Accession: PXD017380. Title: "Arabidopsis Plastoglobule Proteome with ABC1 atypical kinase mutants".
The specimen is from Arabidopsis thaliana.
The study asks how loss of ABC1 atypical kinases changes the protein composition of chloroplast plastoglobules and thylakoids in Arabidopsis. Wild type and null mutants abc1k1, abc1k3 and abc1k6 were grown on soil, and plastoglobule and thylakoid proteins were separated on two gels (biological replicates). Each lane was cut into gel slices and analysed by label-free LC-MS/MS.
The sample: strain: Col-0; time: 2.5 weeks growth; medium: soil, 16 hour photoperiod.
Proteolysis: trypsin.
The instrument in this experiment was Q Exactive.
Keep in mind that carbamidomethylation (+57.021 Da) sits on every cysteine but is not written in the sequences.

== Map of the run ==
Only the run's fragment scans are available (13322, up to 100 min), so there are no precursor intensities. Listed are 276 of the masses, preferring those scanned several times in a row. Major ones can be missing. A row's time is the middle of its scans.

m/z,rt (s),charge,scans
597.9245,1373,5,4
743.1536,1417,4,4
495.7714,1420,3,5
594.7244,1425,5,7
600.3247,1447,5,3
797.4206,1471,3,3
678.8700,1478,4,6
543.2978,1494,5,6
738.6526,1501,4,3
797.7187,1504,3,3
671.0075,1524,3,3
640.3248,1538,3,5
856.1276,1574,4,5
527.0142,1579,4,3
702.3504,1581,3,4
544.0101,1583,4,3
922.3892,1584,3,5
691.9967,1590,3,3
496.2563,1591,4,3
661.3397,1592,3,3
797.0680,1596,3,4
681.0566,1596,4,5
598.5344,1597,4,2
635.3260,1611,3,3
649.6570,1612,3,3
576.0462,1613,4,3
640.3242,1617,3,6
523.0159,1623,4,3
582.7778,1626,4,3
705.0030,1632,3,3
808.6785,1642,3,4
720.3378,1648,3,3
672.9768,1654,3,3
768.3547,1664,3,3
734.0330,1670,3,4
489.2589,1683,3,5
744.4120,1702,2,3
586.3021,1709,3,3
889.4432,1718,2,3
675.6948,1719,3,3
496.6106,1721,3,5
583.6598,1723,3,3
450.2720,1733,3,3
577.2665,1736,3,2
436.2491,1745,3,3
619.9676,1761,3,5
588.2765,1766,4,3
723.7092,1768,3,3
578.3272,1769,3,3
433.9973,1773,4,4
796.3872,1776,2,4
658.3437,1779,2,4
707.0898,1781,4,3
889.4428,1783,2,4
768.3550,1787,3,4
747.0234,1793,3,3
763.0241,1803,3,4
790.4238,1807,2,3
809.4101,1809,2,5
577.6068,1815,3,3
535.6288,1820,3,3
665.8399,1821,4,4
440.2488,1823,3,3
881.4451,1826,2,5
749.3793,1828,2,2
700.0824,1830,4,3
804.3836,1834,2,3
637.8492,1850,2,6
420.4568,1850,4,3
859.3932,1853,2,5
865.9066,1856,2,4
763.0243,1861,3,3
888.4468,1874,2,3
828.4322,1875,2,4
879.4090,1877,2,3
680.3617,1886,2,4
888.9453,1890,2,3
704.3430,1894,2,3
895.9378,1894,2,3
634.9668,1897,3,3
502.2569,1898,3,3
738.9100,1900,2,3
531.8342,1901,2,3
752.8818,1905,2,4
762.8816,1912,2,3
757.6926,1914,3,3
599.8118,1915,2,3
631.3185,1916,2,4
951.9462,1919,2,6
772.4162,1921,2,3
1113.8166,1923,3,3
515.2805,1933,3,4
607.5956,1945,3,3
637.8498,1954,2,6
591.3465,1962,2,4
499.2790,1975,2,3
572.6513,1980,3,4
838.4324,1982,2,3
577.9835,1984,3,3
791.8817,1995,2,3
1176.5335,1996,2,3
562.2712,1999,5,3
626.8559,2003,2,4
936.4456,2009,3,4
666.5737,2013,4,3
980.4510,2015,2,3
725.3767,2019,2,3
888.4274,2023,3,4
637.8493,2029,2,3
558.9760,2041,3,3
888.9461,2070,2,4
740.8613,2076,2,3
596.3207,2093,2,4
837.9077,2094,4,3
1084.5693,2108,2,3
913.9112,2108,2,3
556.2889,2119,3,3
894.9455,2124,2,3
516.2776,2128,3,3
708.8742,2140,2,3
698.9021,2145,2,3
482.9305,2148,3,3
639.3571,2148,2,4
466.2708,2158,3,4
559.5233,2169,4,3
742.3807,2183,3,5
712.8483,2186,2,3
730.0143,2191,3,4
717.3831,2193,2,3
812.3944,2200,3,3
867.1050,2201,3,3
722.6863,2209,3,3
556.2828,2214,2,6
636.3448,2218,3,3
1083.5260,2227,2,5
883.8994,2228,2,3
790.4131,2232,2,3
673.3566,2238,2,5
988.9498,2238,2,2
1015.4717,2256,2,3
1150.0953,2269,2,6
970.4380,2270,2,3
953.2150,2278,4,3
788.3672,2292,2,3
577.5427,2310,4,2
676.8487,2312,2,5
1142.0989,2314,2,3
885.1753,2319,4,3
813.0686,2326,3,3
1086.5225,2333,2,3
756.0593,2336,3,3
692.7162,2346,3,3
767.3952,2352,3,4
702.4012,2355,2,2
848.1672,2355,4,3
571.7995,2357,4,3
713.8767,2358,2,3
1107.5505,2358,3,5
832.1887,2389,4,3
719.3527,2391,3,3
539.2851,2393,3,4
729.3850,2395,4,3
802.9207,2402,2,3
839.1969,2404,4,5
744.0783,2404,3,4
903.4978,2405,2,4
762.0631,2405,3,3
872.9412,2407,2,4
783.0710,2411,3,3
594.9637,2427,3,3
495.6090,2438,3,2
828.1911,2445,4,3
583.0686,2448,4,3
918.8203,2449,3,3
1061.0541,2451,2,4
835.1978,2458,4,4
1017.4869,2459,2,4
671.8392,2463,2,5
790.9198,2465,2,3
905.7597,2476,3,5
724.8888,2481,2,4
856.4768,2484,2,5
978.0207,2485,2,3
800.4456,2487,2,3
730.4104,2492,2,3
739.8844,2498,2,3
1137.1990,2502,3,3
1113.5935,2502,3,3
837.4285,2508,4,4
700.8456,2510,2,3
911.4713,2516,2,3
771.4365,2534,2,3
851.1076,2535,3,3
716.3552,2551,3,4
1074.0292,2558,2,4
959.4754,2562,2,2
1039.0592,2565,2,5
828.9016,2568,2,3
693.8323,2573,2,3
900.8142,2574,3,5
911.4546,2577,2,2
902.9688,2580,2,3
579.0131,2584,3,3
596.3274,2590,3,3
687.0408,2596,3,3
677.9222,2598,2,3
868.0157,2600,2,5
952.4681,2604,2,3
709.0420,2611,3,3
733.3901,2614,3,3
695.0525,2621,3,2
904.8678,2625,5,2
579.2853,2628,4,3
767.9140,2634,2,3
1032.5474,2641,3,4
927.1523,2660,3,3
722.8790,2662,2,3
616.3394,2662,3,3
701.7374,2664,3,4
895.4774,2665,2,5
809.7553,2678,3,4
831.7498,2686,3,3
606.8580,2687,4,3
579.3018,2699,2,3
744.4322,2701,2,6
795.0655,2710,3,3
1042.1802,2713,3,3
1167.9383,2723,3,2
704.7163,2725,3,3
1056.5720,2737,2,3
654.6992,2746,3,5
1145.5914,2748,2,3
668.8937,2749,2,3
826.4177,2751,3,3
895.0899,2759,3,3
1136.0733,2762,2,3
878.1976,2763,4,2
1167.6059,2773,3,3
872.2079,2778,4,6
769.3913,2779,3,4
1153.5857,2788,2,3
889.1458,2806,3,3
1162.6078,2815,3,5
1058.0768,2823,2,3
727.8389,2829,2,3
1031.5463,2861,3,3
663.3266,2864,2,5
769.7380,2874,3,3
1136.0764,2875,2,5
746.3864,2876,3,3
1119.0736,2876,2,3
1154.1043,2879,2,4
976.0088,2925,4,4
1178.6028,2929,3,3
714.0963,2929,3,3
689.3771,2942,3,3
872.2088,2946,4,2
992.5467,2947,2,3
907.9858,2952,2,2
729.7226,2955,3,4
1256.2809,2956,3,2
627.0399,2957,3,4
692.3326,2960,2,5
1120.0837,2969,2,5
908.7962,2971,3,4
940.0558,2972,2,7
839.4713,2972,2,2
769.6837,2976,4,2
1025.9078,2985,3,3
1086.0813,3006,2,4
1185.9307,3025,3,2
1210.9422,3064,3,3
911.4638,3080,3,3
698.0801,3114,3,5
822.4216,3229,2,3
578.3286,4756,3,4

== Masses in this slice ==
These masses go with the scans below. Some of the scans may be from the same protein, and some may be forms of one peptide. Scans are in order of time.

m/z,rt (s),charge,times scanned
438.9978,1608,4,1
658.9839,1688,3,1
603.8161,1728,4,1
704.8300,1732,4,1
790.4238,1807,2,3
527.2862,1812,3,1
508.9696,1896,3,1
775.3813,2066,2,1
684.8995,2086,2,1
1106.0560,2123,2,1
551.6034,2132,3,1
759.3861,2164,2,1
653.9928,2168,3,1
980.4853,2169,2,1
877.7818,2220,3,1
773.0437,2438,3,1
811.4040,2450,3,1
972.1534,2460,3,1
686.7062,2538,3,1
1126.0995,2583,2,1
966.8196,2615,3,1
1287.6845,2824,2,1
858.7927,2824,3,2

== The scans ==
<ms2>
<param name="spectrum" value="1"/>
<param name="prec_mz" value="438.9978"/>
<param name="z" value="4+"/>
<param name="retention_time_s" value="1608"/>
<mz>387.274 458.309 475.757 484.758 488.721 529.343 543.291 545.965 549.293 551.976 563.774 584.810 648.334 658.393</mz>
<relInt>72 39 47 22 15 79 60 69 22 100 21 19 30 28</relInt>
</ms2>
Assignment: VEEDRKPQIEAAIVR
How sure: fairly confident, 90%
Ions assigned: 387.274: y3; 458.309: y4; 529.343: y5; 658.393: y6; 551.976: y14^3+; 648.334: b11^2+

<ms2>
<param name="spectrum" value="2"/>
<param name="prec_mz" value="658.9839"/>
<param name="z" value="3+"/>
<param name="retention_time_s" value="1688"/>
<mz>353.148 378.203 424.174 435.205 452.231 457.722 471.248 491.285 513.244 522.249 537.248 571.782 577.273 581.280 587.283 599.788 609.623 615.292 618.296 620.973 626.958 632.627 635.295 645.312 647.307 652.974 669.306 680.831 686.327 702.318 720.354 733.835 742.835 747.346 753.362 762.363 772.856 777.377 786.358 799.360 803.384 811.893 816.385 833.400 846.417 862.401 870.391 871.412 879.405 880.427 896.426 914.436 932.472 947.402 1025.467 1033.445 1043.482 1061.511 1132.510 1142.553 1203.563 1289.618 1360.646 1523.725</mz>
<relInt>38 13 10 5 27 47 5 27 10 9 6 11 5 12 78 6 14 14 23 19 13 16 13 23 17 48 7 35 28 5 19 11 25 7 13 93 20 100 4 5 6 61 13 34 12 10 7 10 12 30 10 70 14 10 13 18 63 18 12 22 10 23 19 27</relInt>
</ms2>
Assignment: NTHVYAFVEHGNDLGSSK
How sure: confident, 99%
Ions assigned: 378.203: y4; 491.285: y5; 720.354: y7; 777.377: y8; 914.436: y9; 457.722: y9^2+; 1043.482: y10; 522.249: y10^2+; 1142.553: y11; 571.782: y11^2+; 1289.618: y12; 645.312: y12^2+; 1360.646: y13; 680.831: y13^2+; 1523.725: y14; 762.363: y14^2+; 811.893: y15^2+; 880.427: y16^2+; 620.973: y17^3+; 452.231: b4; 615.292: b5; 686.327: b6; 833.400: b7; 932.472: b8; 1061.511: b9; 599.788: b10^2+; 742.835: b13^2+; 871.412: b16^2+; 896.426: y9-H2O; 1025.467: y10-H2O; 513.244: y10-H2O^2+; 753.362: y14-H2O^2+; 803.384: y15-NH3^2+; 435.205: b4-NH3; 669.306: b6-NH3; 733.835: b13-H2O^2+; 862.401: b16-H2O^2+; 652.974: p-H2O^3+

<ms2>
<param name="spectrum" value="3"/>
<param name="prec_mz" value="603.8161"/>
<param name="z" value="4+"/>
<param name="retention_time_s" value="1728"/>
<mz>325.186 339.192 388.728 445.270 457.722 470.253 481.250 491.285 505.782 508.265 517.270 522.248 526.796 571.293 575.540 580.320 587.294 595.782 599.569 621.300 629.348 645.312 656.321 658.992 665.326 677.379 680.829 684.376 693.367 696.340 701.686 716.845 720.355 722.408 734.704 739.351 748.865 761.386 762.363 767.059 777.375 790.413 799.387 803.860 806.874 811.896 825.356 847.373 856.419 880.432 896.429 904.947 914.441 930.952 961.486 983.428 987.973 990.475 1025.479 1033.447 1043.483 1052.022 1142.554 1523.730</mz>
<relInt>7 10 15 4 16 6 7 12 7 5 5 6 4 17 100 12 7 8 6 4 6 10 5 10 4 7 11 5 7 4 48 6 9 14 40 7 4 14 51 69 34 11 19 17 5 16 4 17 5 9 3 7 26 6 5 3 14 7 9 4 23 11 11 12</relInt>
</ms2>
Relative to scan 2, the neutral mass is about 437.31 Da heavier. Recurring here: that scan's y10^2+, y11, y12^2+, y13^2+, y14, y14^2+, y15^2+ and y16^2+. Moved by the same mass, divided by the ion's charge: that scan's b13^2+ to 961.486 (b17^2+ here).
Assignment: IPVKNTHVYAFVEHGNDLGSSK
How sure: confident, 99%
Ions assigned: 491.285: y5; 720.355: y7; 777.375: y8; 914.441: y9; 457.722: y9^2+; 1043.483: y10; 522.248: y10^2+; 1142.554: y11; 645.312: y12^2+; 680.829: y13^2+; 1523.730: y14; 762.363: y14^2+; 811.896: y15^2+; 880.432: y16^2+; 587.294: y16^3+; 930.952: y17^2+; 987.973: y18^2+; 658.992: y18^3+; 1052.022: y19^2+; 701.686: y19^3+; 734.704: y20^3+; 767.059: y21^3+; 445.270: b8^2+; 526.796: b9^2+; 961.486: b17^2+; 896.429: y9-H2O; 1025.479: y10-H2O; 599.569: p-NH3^4+; 481.250: internal-VYAF; 677.379: internal-PVKNTH

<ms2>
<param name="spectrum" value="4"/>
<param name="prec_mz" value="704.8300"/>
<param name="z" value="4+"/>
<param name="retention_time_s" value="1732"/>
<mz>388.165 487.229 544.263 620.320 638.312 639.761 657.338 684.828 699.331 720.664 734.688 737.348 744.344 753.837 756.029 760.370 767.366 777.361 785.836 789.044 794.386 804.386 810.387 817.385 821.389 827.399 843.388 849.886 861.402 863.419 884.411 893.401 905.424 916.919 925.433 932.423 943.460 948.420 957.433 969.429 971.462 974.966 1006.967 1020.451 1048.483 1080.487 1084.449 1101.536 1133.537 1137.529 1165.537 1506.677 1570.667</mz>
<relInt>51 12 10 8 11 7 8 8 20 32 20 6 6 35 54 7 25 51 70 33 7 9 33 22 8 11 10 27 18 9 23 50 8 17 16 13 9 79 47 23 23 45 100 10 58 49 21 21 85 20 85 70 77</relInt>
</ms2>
Assignment: CINVGLM[Oxidation]VQSKPIEM[Dioxidation]DSDMTDKEK
How sure: doubtful, 20%
Could also be: CINVGLM[Oxidation]VQSKPIEMDSDM[Dioxidation]TDKEK [doubtful, 15%]; anything else [leaning, 65%]
Same sequence; the site is what is uncertain.
Ions assigned (top candidate): 620.320: y5; 1570.667: y13; 785.836: y13^2+; 849.886: y14^2+; 893.401: y15^2+; 957.433: y16^2+; 1006.967: y17^2+; 1080.487: y18^2+; 720.664: y18^3+; 1165.537: y20^2+; 777.361: y20^3+; 810.387: y21^3+; 388.165: b3; 487.229: b4; 544.263: b5; 657.338: b6; 804.386: b7; 932.423: b16^2+; 948.420: y16-H2O^2+; 1048.483: y18-CH4SO^2+; 1133.537: y20-CH4SO^2+

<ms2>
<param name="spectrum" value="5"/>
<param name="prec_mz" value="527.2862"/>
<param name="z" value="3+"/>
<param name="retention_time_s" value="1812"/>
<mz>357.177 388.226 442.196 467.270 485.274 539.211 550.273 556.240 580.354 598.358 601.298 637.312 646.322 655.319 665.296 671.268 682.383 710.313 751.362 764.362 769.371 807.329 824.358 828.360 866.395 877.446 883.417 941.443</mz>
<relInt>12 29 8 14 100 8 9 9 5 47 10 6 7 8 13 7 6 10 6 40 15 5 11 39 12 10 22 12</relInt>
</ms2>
Assignment: IVDPETNNVLPPGSK
How sure: fairly confident, 90%
Ions assigned: 388.226: y4; 485.274: y5; 598.358: y6; 655.319: b6; 769.371: b7; 883.417: b8; 467.270: y5-H2O; 580.354: y6-H2O; 637.312: b6-H2O; 751.362: b7-H2O; 866.395: b8-NH3; 442.196: internal-PETN; 556.240: internal-PETNN

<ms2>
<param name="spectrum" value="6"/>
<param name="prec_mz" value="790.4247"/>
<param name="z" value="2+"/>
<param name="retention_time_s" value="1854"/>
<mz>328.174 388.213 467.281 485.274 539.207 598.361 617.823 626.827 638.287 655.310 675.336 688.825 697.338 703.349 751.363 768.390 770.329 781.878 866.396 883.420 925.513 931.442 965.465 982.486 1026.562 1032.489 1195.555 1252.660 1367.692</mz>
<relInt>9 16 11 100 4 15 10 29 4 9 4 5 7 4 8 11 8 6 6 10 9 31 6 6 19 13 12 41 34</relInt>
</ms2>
The same neutral mass as scan 5, in a different charge state. Shared peaks include that scan's b8, y5 and y6.
Assignment: IVDPETNNVLPPGSK
How sure: confident, 99%
Ions assigned: 485.274: y5; 598.361: y6; 925.513: y9; 1026.562: y10; 1252.660: y12; 626.827: y12^2+; 1367.692: y13; 883.420: b8; 982.486: b9; 617.823: y12-H2O^2+; 675.336: y13-H2O^2+; 751.363: b7-H2O; 866.396: b8-NH3; 965.465: b9-NH3; 655.310: internal-PETNNV

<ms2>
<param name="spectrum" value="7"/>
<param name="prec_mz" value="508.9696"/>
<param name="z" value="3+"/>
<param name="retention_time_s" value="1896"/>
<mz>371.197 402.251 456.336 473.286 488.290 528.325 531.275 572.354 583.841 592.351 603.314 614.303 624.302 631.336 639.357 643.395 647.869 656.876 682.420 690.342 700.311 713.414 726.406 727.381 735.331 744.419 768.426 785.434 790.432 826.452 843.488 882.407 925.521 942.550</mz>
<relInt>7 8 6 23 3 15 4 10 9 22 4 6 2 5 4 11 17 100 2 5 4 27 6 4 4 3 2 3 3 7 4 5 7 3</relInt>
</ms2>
Assignment: VIEQIVVIGQDRR
How sure: confident, 99%
Ions assigned: 631.336: y5; 744.419: y6; 843.488: y7; 942.550: y8; 528.325: y9^2+; 592.351: y10^2+; 656.876: y11^2+; 713.414: y12^2+; 682.420: b6; 614.303: y5-NH3; 726.406: y6-H2O; 826.452: y7-NH3; 925.521: y8-NH3; 583.841: y10-NH3^2+; 647.869: y11-H2O^2+; 371.197: internal-IEQ
Likely co-fragmented peptide: SYLENQM[Oxidation]AVALGGR, charge 3, m/z 508.92; its peaks: 402.251: y4; 473.286: y5; 572.354: y6; 643.395: y7; 790.432: y8

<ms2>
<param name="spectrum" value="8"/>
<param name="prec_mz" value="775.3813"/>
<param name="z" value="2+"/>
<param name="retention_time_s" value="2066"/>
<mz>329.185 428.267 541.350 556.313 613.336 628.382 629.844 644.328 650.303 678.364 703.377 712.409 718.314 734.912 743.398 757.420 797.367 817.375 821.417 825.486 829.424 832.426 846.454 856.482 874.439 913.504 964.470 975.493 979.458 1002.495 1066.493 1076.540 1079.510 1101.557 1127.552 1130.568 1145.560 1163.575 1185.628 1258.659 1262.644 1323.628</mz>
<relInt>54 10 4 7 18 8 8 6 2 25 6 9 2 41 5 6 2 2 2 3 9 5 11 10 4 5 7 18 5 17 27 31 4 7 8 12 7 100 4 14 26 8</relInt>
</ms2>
Assignment: SAEVSTEW[Dioxidation]SIVPGR
How sure: fairly confident, 90%
Ions assigned: 428.267: y4; 541.350: y5; 628.382: y6; 846.454: y7; 975.493: y8; 1076.540: y9; 1163.575: y10; 1262.644: y11; 829.424: y7-NH3; 1145.560: y10-H2O

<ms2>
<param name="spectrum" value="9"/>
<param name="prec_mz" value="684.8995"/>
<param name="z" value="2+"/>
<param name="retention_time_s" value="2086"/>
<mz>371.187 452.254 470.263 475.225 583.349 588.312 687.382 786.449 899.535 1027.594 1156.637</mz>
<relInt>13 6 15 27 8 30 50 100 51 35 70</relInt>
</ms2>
Against scan 7, this peptide measures about 156.10 Da lighter. Moved by the same mass: that scan's y5 to 475.225 (y4 here), y6 to 588.312 (y5 here), y7 to 687.382 (y6 here), y8 to 786.449 (y7 here).
Assignment: VIEQIVVIGQDR
How sure: confident, 99%
Ions assigned: 475.225: y4; 588.312: y5; 687.382: y6; 786.449: y7; 899.535: y8; 1027.594: y9; 1156.637: y10; 470.263: b4; 583.349: b5; 452.254: b4-H2O

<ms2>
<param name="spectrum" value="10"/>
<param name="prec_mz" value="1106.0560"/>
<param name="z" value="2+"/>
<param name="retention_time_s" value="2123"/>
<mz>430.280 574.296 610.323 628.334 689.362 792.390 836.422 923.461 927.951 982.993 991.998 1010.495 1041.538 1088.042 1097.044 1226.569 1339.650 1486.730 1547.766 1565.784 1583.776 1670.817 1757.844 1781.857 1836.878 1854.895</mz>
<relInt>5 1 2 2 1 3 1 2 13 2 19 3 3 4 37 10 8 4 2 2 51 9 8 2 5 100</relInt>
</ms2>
Assignment: EVKPSSPFLESSSFSGDAALR
How sure: confident, 99%
Ions assigned: 430.280: y4; 689.362: y7; 836.422: y8; 923.461: y9; 1010.495: y10; 1226.569: y12; 1339.650: y13; 1486.730: y14; 1583.776: y15; 792.390: y15^2+; 1670.817: y16; 1757.844: y17; 1854.895: y18; 927.951: y18^2+; 991.998: y19^2+; 1041.538: y20^2+; 628.334: b6; 1565.784: y15-H2O; 1836.878: y18-H2O; 982.993: y19-H2O^2+; 610.323: b6-H2O; 1097.044: p-H2O^2+

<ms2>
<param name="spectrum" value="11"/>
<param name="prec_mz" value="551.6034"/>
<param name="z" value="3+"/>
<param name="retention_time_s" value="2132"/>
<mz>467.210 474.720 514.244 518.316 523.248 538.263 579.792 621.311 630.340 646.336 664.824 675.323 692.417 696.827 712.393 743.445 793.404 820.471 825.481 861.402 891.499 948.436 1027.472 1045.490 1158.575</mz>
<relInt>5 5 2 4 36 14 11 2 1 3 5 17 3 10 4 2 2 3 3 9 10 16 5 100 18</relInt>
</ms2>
Assignment: FLSM[Oxidation]LPSWHAYER
How sure: confident, 99%
Ions assigned: 538.263: y4; 675.323: y5; 861.402: y6; 948.436: y7; 474.720: y7^2+; 1045.490: y8; 523.248: y8^2+; 1158.575: y9; 579.792: y9^2+; 696.827: y11^2+; 1027.472: y8-H2O; 514.244: y8-H2O^2+; 664.824: y11-CH4SO^2+

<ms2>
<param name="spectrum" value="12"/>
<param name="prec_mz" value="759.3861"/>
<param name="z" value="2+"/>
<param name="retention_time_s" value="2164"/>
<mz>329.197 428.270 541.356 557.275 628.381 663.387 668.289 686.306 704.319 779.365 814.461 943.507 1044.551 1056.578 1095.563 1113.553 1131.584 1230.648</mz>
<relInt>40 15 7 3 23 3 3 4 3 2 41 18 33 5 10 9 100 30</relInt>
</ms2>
Relative to scan 8, the neutral mass is about 31.99 Da lighter. The peaks in common include scan 8's y4, y5 and y6. Shifted by that mass: scan 8's y7 to 814.461, y8 to 943.507, y9 to 1044.551, y10 to 1131.584, y11 to 1230.648.
Assignment: SAEVSTEWSIVPGR
How sure: confident, 99%
Ions assigned: 329.197: y3; 428.270: y4; 541.356: y5; 628.381: y6; 814.461: y7; 943.507: y8; 1044.551: y9; 1131.584: y10; 1230.648: y11; 704.319: b7; 686.306: b7-H2O

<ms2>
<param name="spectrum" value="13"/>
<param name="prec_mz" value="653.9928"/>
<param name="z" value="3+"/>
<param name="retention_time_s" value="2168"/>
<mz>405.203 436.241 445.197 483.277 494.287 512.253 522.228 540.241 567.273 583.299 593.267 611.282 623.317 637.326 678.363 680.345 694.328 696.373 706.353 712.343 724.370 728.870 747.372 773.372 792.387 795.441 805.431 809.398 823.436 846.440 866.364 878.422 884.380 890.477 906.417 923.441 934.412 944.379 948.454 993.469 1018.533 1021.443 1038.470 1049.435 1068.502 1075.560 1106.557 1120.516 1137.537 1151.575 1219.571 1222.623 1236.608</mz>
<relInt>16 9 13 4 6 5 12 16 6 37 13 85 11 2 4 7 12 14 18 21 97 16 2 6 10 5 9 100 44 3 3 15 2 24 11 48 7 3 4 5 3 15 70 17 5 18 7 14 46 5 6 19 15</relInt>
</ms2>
Assignment: HSESVAIVVDNPEFFNR
How sure: leaning, 75%
Could also be: HSESVALVVDNPEFFNR [doubtful, 20%]
The I/L forms fit the peaks equally well.
Ions assigned (top candidate): 583.299: y4; 712.343: y5; 809.398: y6; 405.203: y6^2+; 923.441: y7; 1038.470: y8; 1137.537: y9; 1236.608: y10; 540.241: b5; 611.282: b6; 724.370: b7; 823.436: b8; 1151.575: b11; 694.328: y5-H2O; 906.417: y7-NH3; 1021.443: y8-NH3; 1120.516: y9-NH3; 1219.571: y10-NH3; 522.228: b5-H2O; 593.267: b6-H2O; 706.353: b7-H2O; 805.431: b8-H2O; 512.253: a5; 696.373: a7; 795.441: a8

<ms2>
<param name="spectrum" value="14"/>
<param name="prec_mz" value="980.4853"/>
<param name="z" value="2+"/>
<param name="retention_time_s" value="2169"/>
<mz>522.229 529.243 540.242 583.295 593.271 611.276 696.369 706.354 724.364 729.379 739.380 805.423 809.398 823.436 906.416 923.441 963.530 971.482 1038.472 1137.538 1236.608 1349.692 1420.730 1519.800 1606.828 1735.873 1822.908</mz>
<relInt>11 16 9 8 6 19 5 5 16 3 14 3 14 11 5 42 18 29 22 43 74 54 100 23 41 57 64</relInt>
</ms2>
Assignment: HSESVAIVVDNPEFFNR
How sure: leaning, 75%
Could also be: HSESVALVVDNPEFFNR [doubtful, 20%]
The I/L forms fit the peaks equally well.
Ions assigned (top candidate): 809.398: y6; 923.441: y7; 1038.472: y8; 1137.538: y9; 1236.608: y10; 1349.692: y11; 1420.730: y12; 1519.800: y13; 1606.828: y14; 1735.873: y15; 1822.908: y16; 540.242: b5; 611.276: b6; 724.364: b7; 823.436: b8; 906.416: y7-NH3; 522.229: b5-H2O; 593.271: b6-H2O; 706.354: b7-H2O; 805.423: b8-H2O; 696.369: a7; 971.482: p-H2O^2+

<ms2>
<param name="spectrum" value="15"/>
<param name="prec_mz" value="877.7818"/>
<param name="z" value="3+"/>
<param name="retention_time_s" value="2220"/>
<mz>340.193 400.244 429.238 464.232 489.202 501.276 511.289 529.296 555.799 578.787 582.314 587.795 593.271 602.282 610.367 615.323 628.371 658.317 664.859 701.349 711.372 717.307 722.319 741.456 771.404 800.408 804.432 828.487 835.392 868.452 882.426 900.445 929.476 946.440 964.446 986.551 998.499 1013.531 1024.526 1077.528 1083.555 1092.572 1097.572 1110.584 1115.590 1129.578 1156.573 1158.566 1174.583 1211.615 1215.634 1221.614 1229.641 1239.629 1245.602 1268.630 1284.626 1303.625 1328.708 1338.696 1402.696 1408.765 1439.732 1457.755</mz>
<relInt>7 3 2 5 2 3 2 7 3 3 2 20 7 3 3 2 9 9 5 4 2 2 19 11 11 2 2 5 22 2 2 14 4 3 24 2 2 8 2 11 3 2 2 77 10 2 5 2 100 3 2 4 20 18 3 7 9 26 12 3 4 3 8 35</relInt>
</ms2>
Assignment: AKDTIVLSTGENVEPLEIEEAAM[Oxidation]R
How sure: confident, 99%
Ions assigned: 464.232: y4; 593.271: y5; 722.319: y6; 835.392: y7; 964.446: y8; 1077.528: y9; 1174.583: y10; 587.795: y10^2+; 1303.625: y11; 1402.696: y12; 529.296: b5; 628.371: b6; 741.456: b7; 828.487: b8; 986.551: b10; 1115.590: b11; 1229.641: b12; 615.323: b12^2+; 1328.708: b13; 664.859: b13^2+; 1457.755: b14; 658.317: y6-CH4SO; 771.404: y7-CH4SO; 900.445: y8-CH4SO; 946.440: y8-H2O; 1013.531: y9-CH4SO; 1110.584: y10-CH4SO; 1156.573: y10-H2O; 555.799: y10-CH4SO^2+; 578.787: y10-H2O^2+; 1239.629: y11-CH4SO; 1338.696: y12-CH4SO; 511.289: b5-H2O; 610.367: b6-H2O; 1439.732: b14-H2O; 429.238: internal-DTIV; 582.314: internal-PLEIE

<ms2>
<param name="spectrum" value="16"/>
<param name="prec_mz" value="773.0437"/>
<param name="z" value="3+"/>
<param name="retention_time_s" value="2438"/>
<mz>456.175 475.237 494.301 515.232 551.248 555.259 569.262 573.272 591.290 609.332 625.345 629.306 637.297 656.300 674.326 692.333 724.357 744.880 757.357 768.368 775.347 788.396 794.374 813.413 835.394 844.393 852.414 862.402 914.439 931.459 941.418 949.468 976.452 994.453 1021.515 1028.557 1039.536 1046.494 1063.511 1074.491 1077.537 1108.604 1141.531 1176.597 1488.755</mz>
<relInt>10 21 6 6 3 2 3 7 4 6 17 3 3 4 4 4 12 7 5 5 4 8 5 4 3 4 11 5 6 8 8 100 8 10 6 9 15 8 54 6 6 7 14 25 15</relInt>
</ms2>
Assignment: SLM[Oxidation]GSVTTSNFLNPQDDLSFK
How sure: confident, 99%
Ions assigned: 494.301: y4; 609.332: y5; 724.357: y6; 852.414: y7; 949.468: y8; 475.237: y8^2+; 1063.511: y9; 1176.597: y10; 591.290: b6; 692.333: b7; 994.453: b10; 1141.531: b11; 835.394: y7-NH3; 931.459: y8-H2O; 1046.494: y9-NH3; 573.272: b6-H2O; 674.326: b7-H2O; 862.402: b9-H2O; 976.452: b10-H2O; 456.175: internal-PQDD; 569.262: internal-PQDDL

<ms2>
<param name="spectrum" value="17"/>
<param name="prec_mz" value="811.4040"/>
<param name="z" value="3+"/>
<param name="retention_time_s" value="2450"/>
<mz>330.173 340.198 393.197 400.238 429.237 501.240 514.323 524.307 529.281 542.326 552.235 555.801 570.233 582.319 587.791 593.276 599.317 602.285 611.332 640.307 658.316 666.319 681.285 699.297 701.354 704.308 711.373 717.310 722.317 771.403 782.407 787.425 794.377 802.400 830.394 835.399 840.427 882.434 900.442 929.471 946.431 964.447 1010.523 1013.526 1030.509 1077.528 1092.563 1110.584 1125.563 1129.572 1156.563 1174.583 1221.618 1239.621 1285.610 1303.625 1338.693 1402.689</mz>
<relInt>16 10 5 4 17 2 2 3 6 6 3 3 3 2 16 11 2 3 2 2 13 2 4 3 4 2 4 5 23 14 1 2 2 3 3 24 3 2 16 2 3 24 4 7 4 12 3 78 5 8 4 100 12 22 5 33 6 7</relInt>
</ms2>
Compared with scan 15, the neutral mass is about 199.13 Da lighter. Recurring here: scan 15's y6, y7, y8, y9, y10, y10^2+, y11 and y12. Moved by the same mass: that scan's b6 to 429.237 (b4 here), b7 to 542.326 (b5 here), b10 to 787.425 (b8 here), b12 to 1030.509 (b10 here), b13 to 1129.572 (b11 here).
Assignment: DTIVLSTGENVEPLEIEEAAM[Oxidation]R
How sure: confident, 99%
Ions assigned: 393.197: y3; 593.276: y5; 722.317: y6; 835.399: y7; 964.447: y8; 1077.528: y9; 1174.583: y10; 587.791: y10^2+; 1303.625: y11; 1402.689: y12; 429.237: b4; 542.326: b5; 787.425: b8; 1030.509: b10; 1129.572: b11; 658.316: y6-CH4SO; 704.308: y6-H2O; 771.403: y7-CH4SO; 900.442: y8-CH4SO; 946.431: y8-H2O; 1013.526: y9-CH4SO; 1110.584: y10-CH4SO; 1156.563: y10-H2O; 1239.621: y11-CH4SO; 1285.610: y11-H2O; 1338.693: y12-CH4SO; 524.307: b5-H2O; 611.332: b6-H2O; 514.323: a5; 582.319: internal-PLEIE

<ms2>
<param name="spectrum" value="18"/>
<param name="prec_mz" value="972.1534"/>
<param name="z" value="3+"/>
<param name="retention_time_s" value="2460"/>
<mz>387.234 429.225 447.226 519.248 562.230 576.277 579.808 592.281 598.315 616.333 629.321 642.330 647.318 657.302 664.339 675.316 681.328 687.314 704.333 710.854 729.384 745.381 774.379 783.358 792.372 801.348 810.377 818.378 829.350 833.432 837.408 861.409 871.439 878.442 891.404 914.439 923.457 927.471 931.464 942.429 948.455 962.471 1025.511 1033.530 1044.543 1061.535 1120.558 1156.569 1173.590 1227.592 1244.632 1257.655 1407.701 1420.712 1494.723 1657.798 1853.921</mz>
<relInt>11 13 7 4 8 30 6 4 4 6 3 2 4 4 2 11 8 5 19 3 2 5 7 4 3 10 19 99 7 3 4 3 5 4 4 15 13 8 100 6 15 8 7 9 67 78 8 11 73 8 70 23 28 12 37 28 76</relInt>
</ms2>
Assignment: SSLVTQGM[Oxidation]QIPVYSYAEIINQGQESR
How sure: confident, 99%
Ions assigned: 519.248: y4; 576.277: y5; 704.333: y6; 818.378: y7; 931.464: y8; 1044.543: y9; 1173.590: y10; 1244.632: y11; 1407.701: y12; 1494.723: y13; 1657.798: y14; 1853.921: y16; 927.471: y16^2+; 616.333: b6; 948.455: b9; 1061.535: b10; 1257.655: b12; 1420.712: b13; 687.314: y6-NH3; 801.348: y7-NH3; 914.439: y8-NH3; 1156.569: y10-NH3; 1227.592: y11-NH3; 598.315: b6-H2O; 447.226: internal-PVYS; 681.328: internal-PVYSYA

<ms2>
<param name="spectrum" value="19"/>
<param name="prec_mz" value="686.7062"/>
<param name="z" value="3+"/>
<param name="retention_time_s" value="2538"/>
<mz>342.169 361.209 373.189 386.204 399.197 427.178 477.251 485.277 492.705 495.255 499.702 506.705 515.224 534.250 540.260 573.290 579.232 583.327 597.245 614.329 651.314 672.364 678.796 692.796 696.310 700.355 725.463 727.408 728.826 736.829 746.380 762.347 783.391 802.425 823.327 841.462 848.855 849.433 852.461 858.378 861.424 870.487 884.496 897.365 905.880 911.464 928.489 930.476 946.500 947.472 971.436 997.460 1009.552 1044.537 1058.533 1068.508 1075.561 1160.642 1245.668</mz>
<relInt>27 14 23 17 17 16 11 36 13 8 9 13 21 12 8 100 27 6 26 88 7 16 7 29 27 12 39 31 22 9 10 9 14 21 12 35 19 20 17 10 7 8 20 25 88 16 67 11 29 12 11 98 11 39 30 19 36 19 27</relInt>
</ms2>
Assignment: ALSNINSLGLFSNIEVNPR
How sure: confident, 99%
Ions assigned: 485.277: y4; 614.329: y5; 727.408: y6; 841.462: y7; 928.489: y8; 1075.561: y9; 1245.668: y11; 386.204: b4; 700.355: b7; 911.464: y8-NH3; 1058.533: y9-NH3; 852.461: b9-H2O

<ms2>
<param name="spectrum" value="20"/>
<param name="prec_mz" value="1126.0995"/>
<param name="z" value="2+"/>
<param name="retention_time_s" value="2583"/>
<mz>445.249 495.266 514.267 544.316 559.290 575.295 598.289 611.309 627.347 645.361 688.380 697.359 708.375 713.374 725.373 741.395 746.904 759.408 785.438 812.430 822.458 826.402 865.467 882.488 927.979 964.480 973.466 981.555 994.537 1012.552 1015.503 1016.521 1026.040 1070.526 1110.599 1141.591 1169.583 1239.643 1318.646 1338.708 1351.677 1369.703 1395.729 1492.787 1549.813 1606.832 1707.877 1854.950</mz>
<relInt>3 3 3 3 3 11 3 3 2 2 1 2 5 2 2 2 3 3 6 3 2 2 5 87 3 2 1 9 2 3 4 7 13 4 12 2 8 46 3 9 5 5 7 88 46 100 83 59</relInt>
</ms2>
Assignment: LSPVFTGGPGVEEVPPIWVDR
How sure: confident, 99%
Ions assigned: 575.295: y4; 688.380: y5; 785.438: y6; 882.488: y7; 981.555: y8; 1110.599: y9; 1239.643: y10; 1338.708: y11; 1395.729: y12; 1492.787: y13; 746.904: y13^2+; 1549.813: y14; 1606.832: y15; 1707.877: y16; 1854.950: y17; 927.979: y17^2+; 1026.040: y19^2+; 544.316: b5; 645.361: b6; 759.408: b8; 1012.552: b11; 1141.591: b12; 1369.703: b14; 865.467: y7-NH3; 627.347: b6-H2O; 741.395: b8-H2O; 994.537: b11-H2O; 445.249: internal-PVFT; 514.267: internal-IWVD; 559.290: internal-PVFTGG; 611.309: internal-PGVEEV; 708.375: internal-PPIWVD

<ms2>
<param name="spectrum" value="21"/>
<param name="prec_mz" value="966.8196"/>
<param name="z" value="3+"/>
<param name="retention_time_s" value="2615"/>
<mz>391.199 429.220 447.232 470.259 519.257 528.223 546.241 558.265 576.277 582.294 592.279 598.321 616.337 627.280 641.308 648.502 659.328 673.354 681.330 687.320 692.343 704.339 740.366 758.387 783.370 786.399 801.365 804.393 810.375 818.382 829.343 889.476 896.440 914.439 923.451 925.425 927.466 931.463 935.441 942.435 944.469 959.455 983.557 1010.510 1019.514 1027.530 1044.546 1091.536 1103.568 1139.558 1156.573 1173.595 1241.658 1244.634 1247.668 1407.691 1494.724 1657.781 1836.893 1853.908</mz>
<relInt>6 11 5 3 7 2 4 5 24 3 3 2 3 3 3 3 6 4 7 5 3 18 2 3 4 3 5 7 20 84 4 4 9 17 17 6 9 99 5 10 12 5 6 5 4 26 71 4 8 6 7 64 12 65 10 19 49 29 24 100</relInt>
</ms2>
Relative to scan 18, the neutral mass is about 16.00 Da lighter. Recurring here: scan 18's y9, y10, y11, y12, y13, y14, y16 and y16^2+. Shifted by that mass: that scan's b12 to 1241.658.
Assignment: SSLVTQGMQIPVYSYAEIINQGQESR
How sure: confident, 99%
Ions assigned: 391.199: y3; 519.257: y4; 576.277: y5; 704.339: y6; 818.382: y7; 931.463: y8; 1044.546: y9; 1173.595: y10; 1244.634: y11; 1407.691: y12; 1494.724: y13; 1657.781: y14; 1853.908: y16; 927.466: y16^2+; 616.337: b6; 673.354: b7; 804.393: b8; 1241.658: b12; 558.265: y5-H2O; 1156.573: y10-NH3; 470.259: b5-H2O; 598.321: b6-H2O; 914.439: b9-H2O; 1027.530: b10-H2O; 1836.893: b17-H2O; 681.330: internal-PVYSYA

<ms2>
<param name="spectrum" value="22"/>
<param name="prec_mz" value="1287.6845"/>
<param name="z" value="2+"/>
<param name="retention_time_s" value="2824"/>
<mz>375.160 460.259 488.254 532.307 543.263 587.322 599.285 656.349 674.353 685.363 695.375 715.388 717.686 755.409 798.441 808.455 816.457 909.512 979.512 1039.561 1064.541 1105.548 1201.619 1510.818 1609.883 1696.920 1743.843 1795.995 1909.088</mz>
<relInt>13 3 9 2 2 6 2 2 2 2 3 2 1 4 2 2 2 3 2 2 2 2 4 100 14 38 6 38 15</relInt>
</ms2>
Assignment: YQPNYIVSVPLVYETLYSGIQK
How sure: fairly confident, 90%
Ions assigned: 532.307: y5; 695.375: y6; 808.455: y7; 909.512: y8; 1201.619: y10; 1510.818: y13; 1609.883: y14; 1696.920: y15; 1795.995: y16; 1909.088: y17; 1064.541: b9; 488.254: internal-PNYI; 587.322: internal-PNYIV; 674.353: internal-PNYIVS

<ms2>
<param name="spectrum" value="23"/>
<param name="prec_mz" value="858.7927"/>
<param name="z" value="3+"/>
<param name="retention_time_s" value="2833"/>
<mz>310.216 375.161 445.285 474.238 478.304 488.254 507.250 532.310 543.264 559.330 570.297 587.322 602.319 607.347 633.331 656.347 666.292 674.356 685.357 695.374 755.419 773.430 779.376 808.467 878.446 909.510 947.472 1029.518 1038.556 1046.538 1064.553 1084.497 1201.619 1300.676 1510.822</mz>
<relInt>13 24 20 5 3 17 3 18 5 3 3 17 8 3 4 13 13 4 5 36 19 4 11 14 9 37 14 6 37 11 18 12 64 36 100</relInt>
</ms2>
The same neutral mass as scan 22, at another charge and at about the same time. Shared peaks include scan 22's b9, y5, y6, y7, y8, y10 and y13.
Assignment: YQPNYIVSVPLVYETLYSGIQK
How sure: confident, 99%
Ions assigned: 445.285: y4; 532.310: y5; 695.374: y6; 808.467: y7; 909.510: y8; 1038.556: y9; 1201.619: y10; 1300.676: y11; 1510.822: y13; 666.292: b5; 779.376: b6; 878.446: b7; 1064.553: b9; 947.472: b8-H2O; 1046.538: b9-H2O; 310.216: internal-VPL; 488.254: internal-PNYI; 507.250: internal-YETL; 587.322: internal-PNYIV; 602.319: internal-PLVYE; 674.356: internal-PNYIVS

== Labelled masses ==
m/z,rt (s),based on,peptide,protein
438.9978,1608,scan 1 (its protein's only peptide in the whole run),VEEDRKPQIEAAIVR,CUL3A (or a close relative) (rests on one peptide)
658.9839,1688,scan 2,NTHVYAFVEHGNDLGSSK,TOC75-3
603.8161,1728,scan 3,IPVKNTHVYAFVEHGNDLGSSK,TOC75-3
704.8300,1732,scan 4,CINVGLM[Oxidation]VQSKPIEM[Dioxidation]DSDMTDKEK (only a guess),"TOC75-3, if the peptide is right"
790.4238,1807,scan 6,IVDPETNNVLPPGSK,AAE15
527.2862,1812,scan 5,IVDPETNNVLPPGSK,AAE15
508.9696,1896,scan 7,VIEQIVVIGQDRR,AAE15
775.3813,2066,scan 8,SAEVSTEW[Dioxidation]SIVPGR,TOC75-3
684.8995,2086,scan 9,VIEQIVVIGQDR,AAE15
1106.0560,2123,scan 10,EVKPSSPFLESSSFSGDAALR,AAE15
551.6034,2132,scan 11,FLSM[Oxidation]LPSWHAYER,AAE15 (or a close relative)
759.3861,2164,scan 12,SAEVSTEWSIVPGR,TOC75-3
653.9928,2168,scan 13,HSESVAIVVDNPEFFNR (I or L uncertain),AAE15 (or a close relative)
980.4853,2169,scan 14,HSESVAIVVDNPEFFNR (I or L uncertain),AAE15 (or a close relative)
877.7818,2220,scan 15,AKDTIVLSTGENVEPLEIEEAAM[Oxidation]R,AAE15 (or a close relative)
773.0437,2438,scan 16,SLM[Oxidation]GSVTTSNFLNPQDDLSFK,TOC75-3
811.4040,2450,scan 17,DTIVLSTGENVEPLEIEEAAM[Oxidation]R,AAE15 (or a close relative)
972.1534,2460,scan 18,SSLVTQGM[Oxidation]QIPVYSYAEIINQGQESR,AAE15
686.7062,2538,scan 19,ALSNINSLGLFSNIEVNPR,TOC75-3
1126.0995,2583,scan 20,LSPVFTGGPGVEEVPPIWVDR,TOC75-3
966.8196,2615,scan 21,SSLVTQGMQIPVYSYAEIINQGQESR,AAE15
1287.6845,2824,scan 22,YQPNYIVSVPLVYETLYSGIQK,AAE15
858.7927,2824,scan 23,YQPNYIVSVPLVYETLYSGIQK,AAE15

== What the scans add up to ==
- Scans 2, 3, 8, 12, 16, 19 and 20: 6 peptides of Protein TOC75-3, chloroplastic (TOC75-3, Q9STE8). These scans cover residues 412-430, 452-465, 493-513, 542-562 and 746-767 of its 818 residues. Scan 4 may belong here too.
- Scans 5, 6, 7, 9, 10, 11, 13, 14, 15, 17, 18, 21, 22 and 23: 10 peptides of Long-chain-fatty-acid--[acyl-carrier-protein] ligase AEE15, chloroplastic (AAE15, Q8W471). These scans cover residues 72-92, 196-212, 234-259, 323-335, 363-384, 529-543, 604-627 and 630-642 of its 727 residues. 4 of the peptides could also come from a close relative.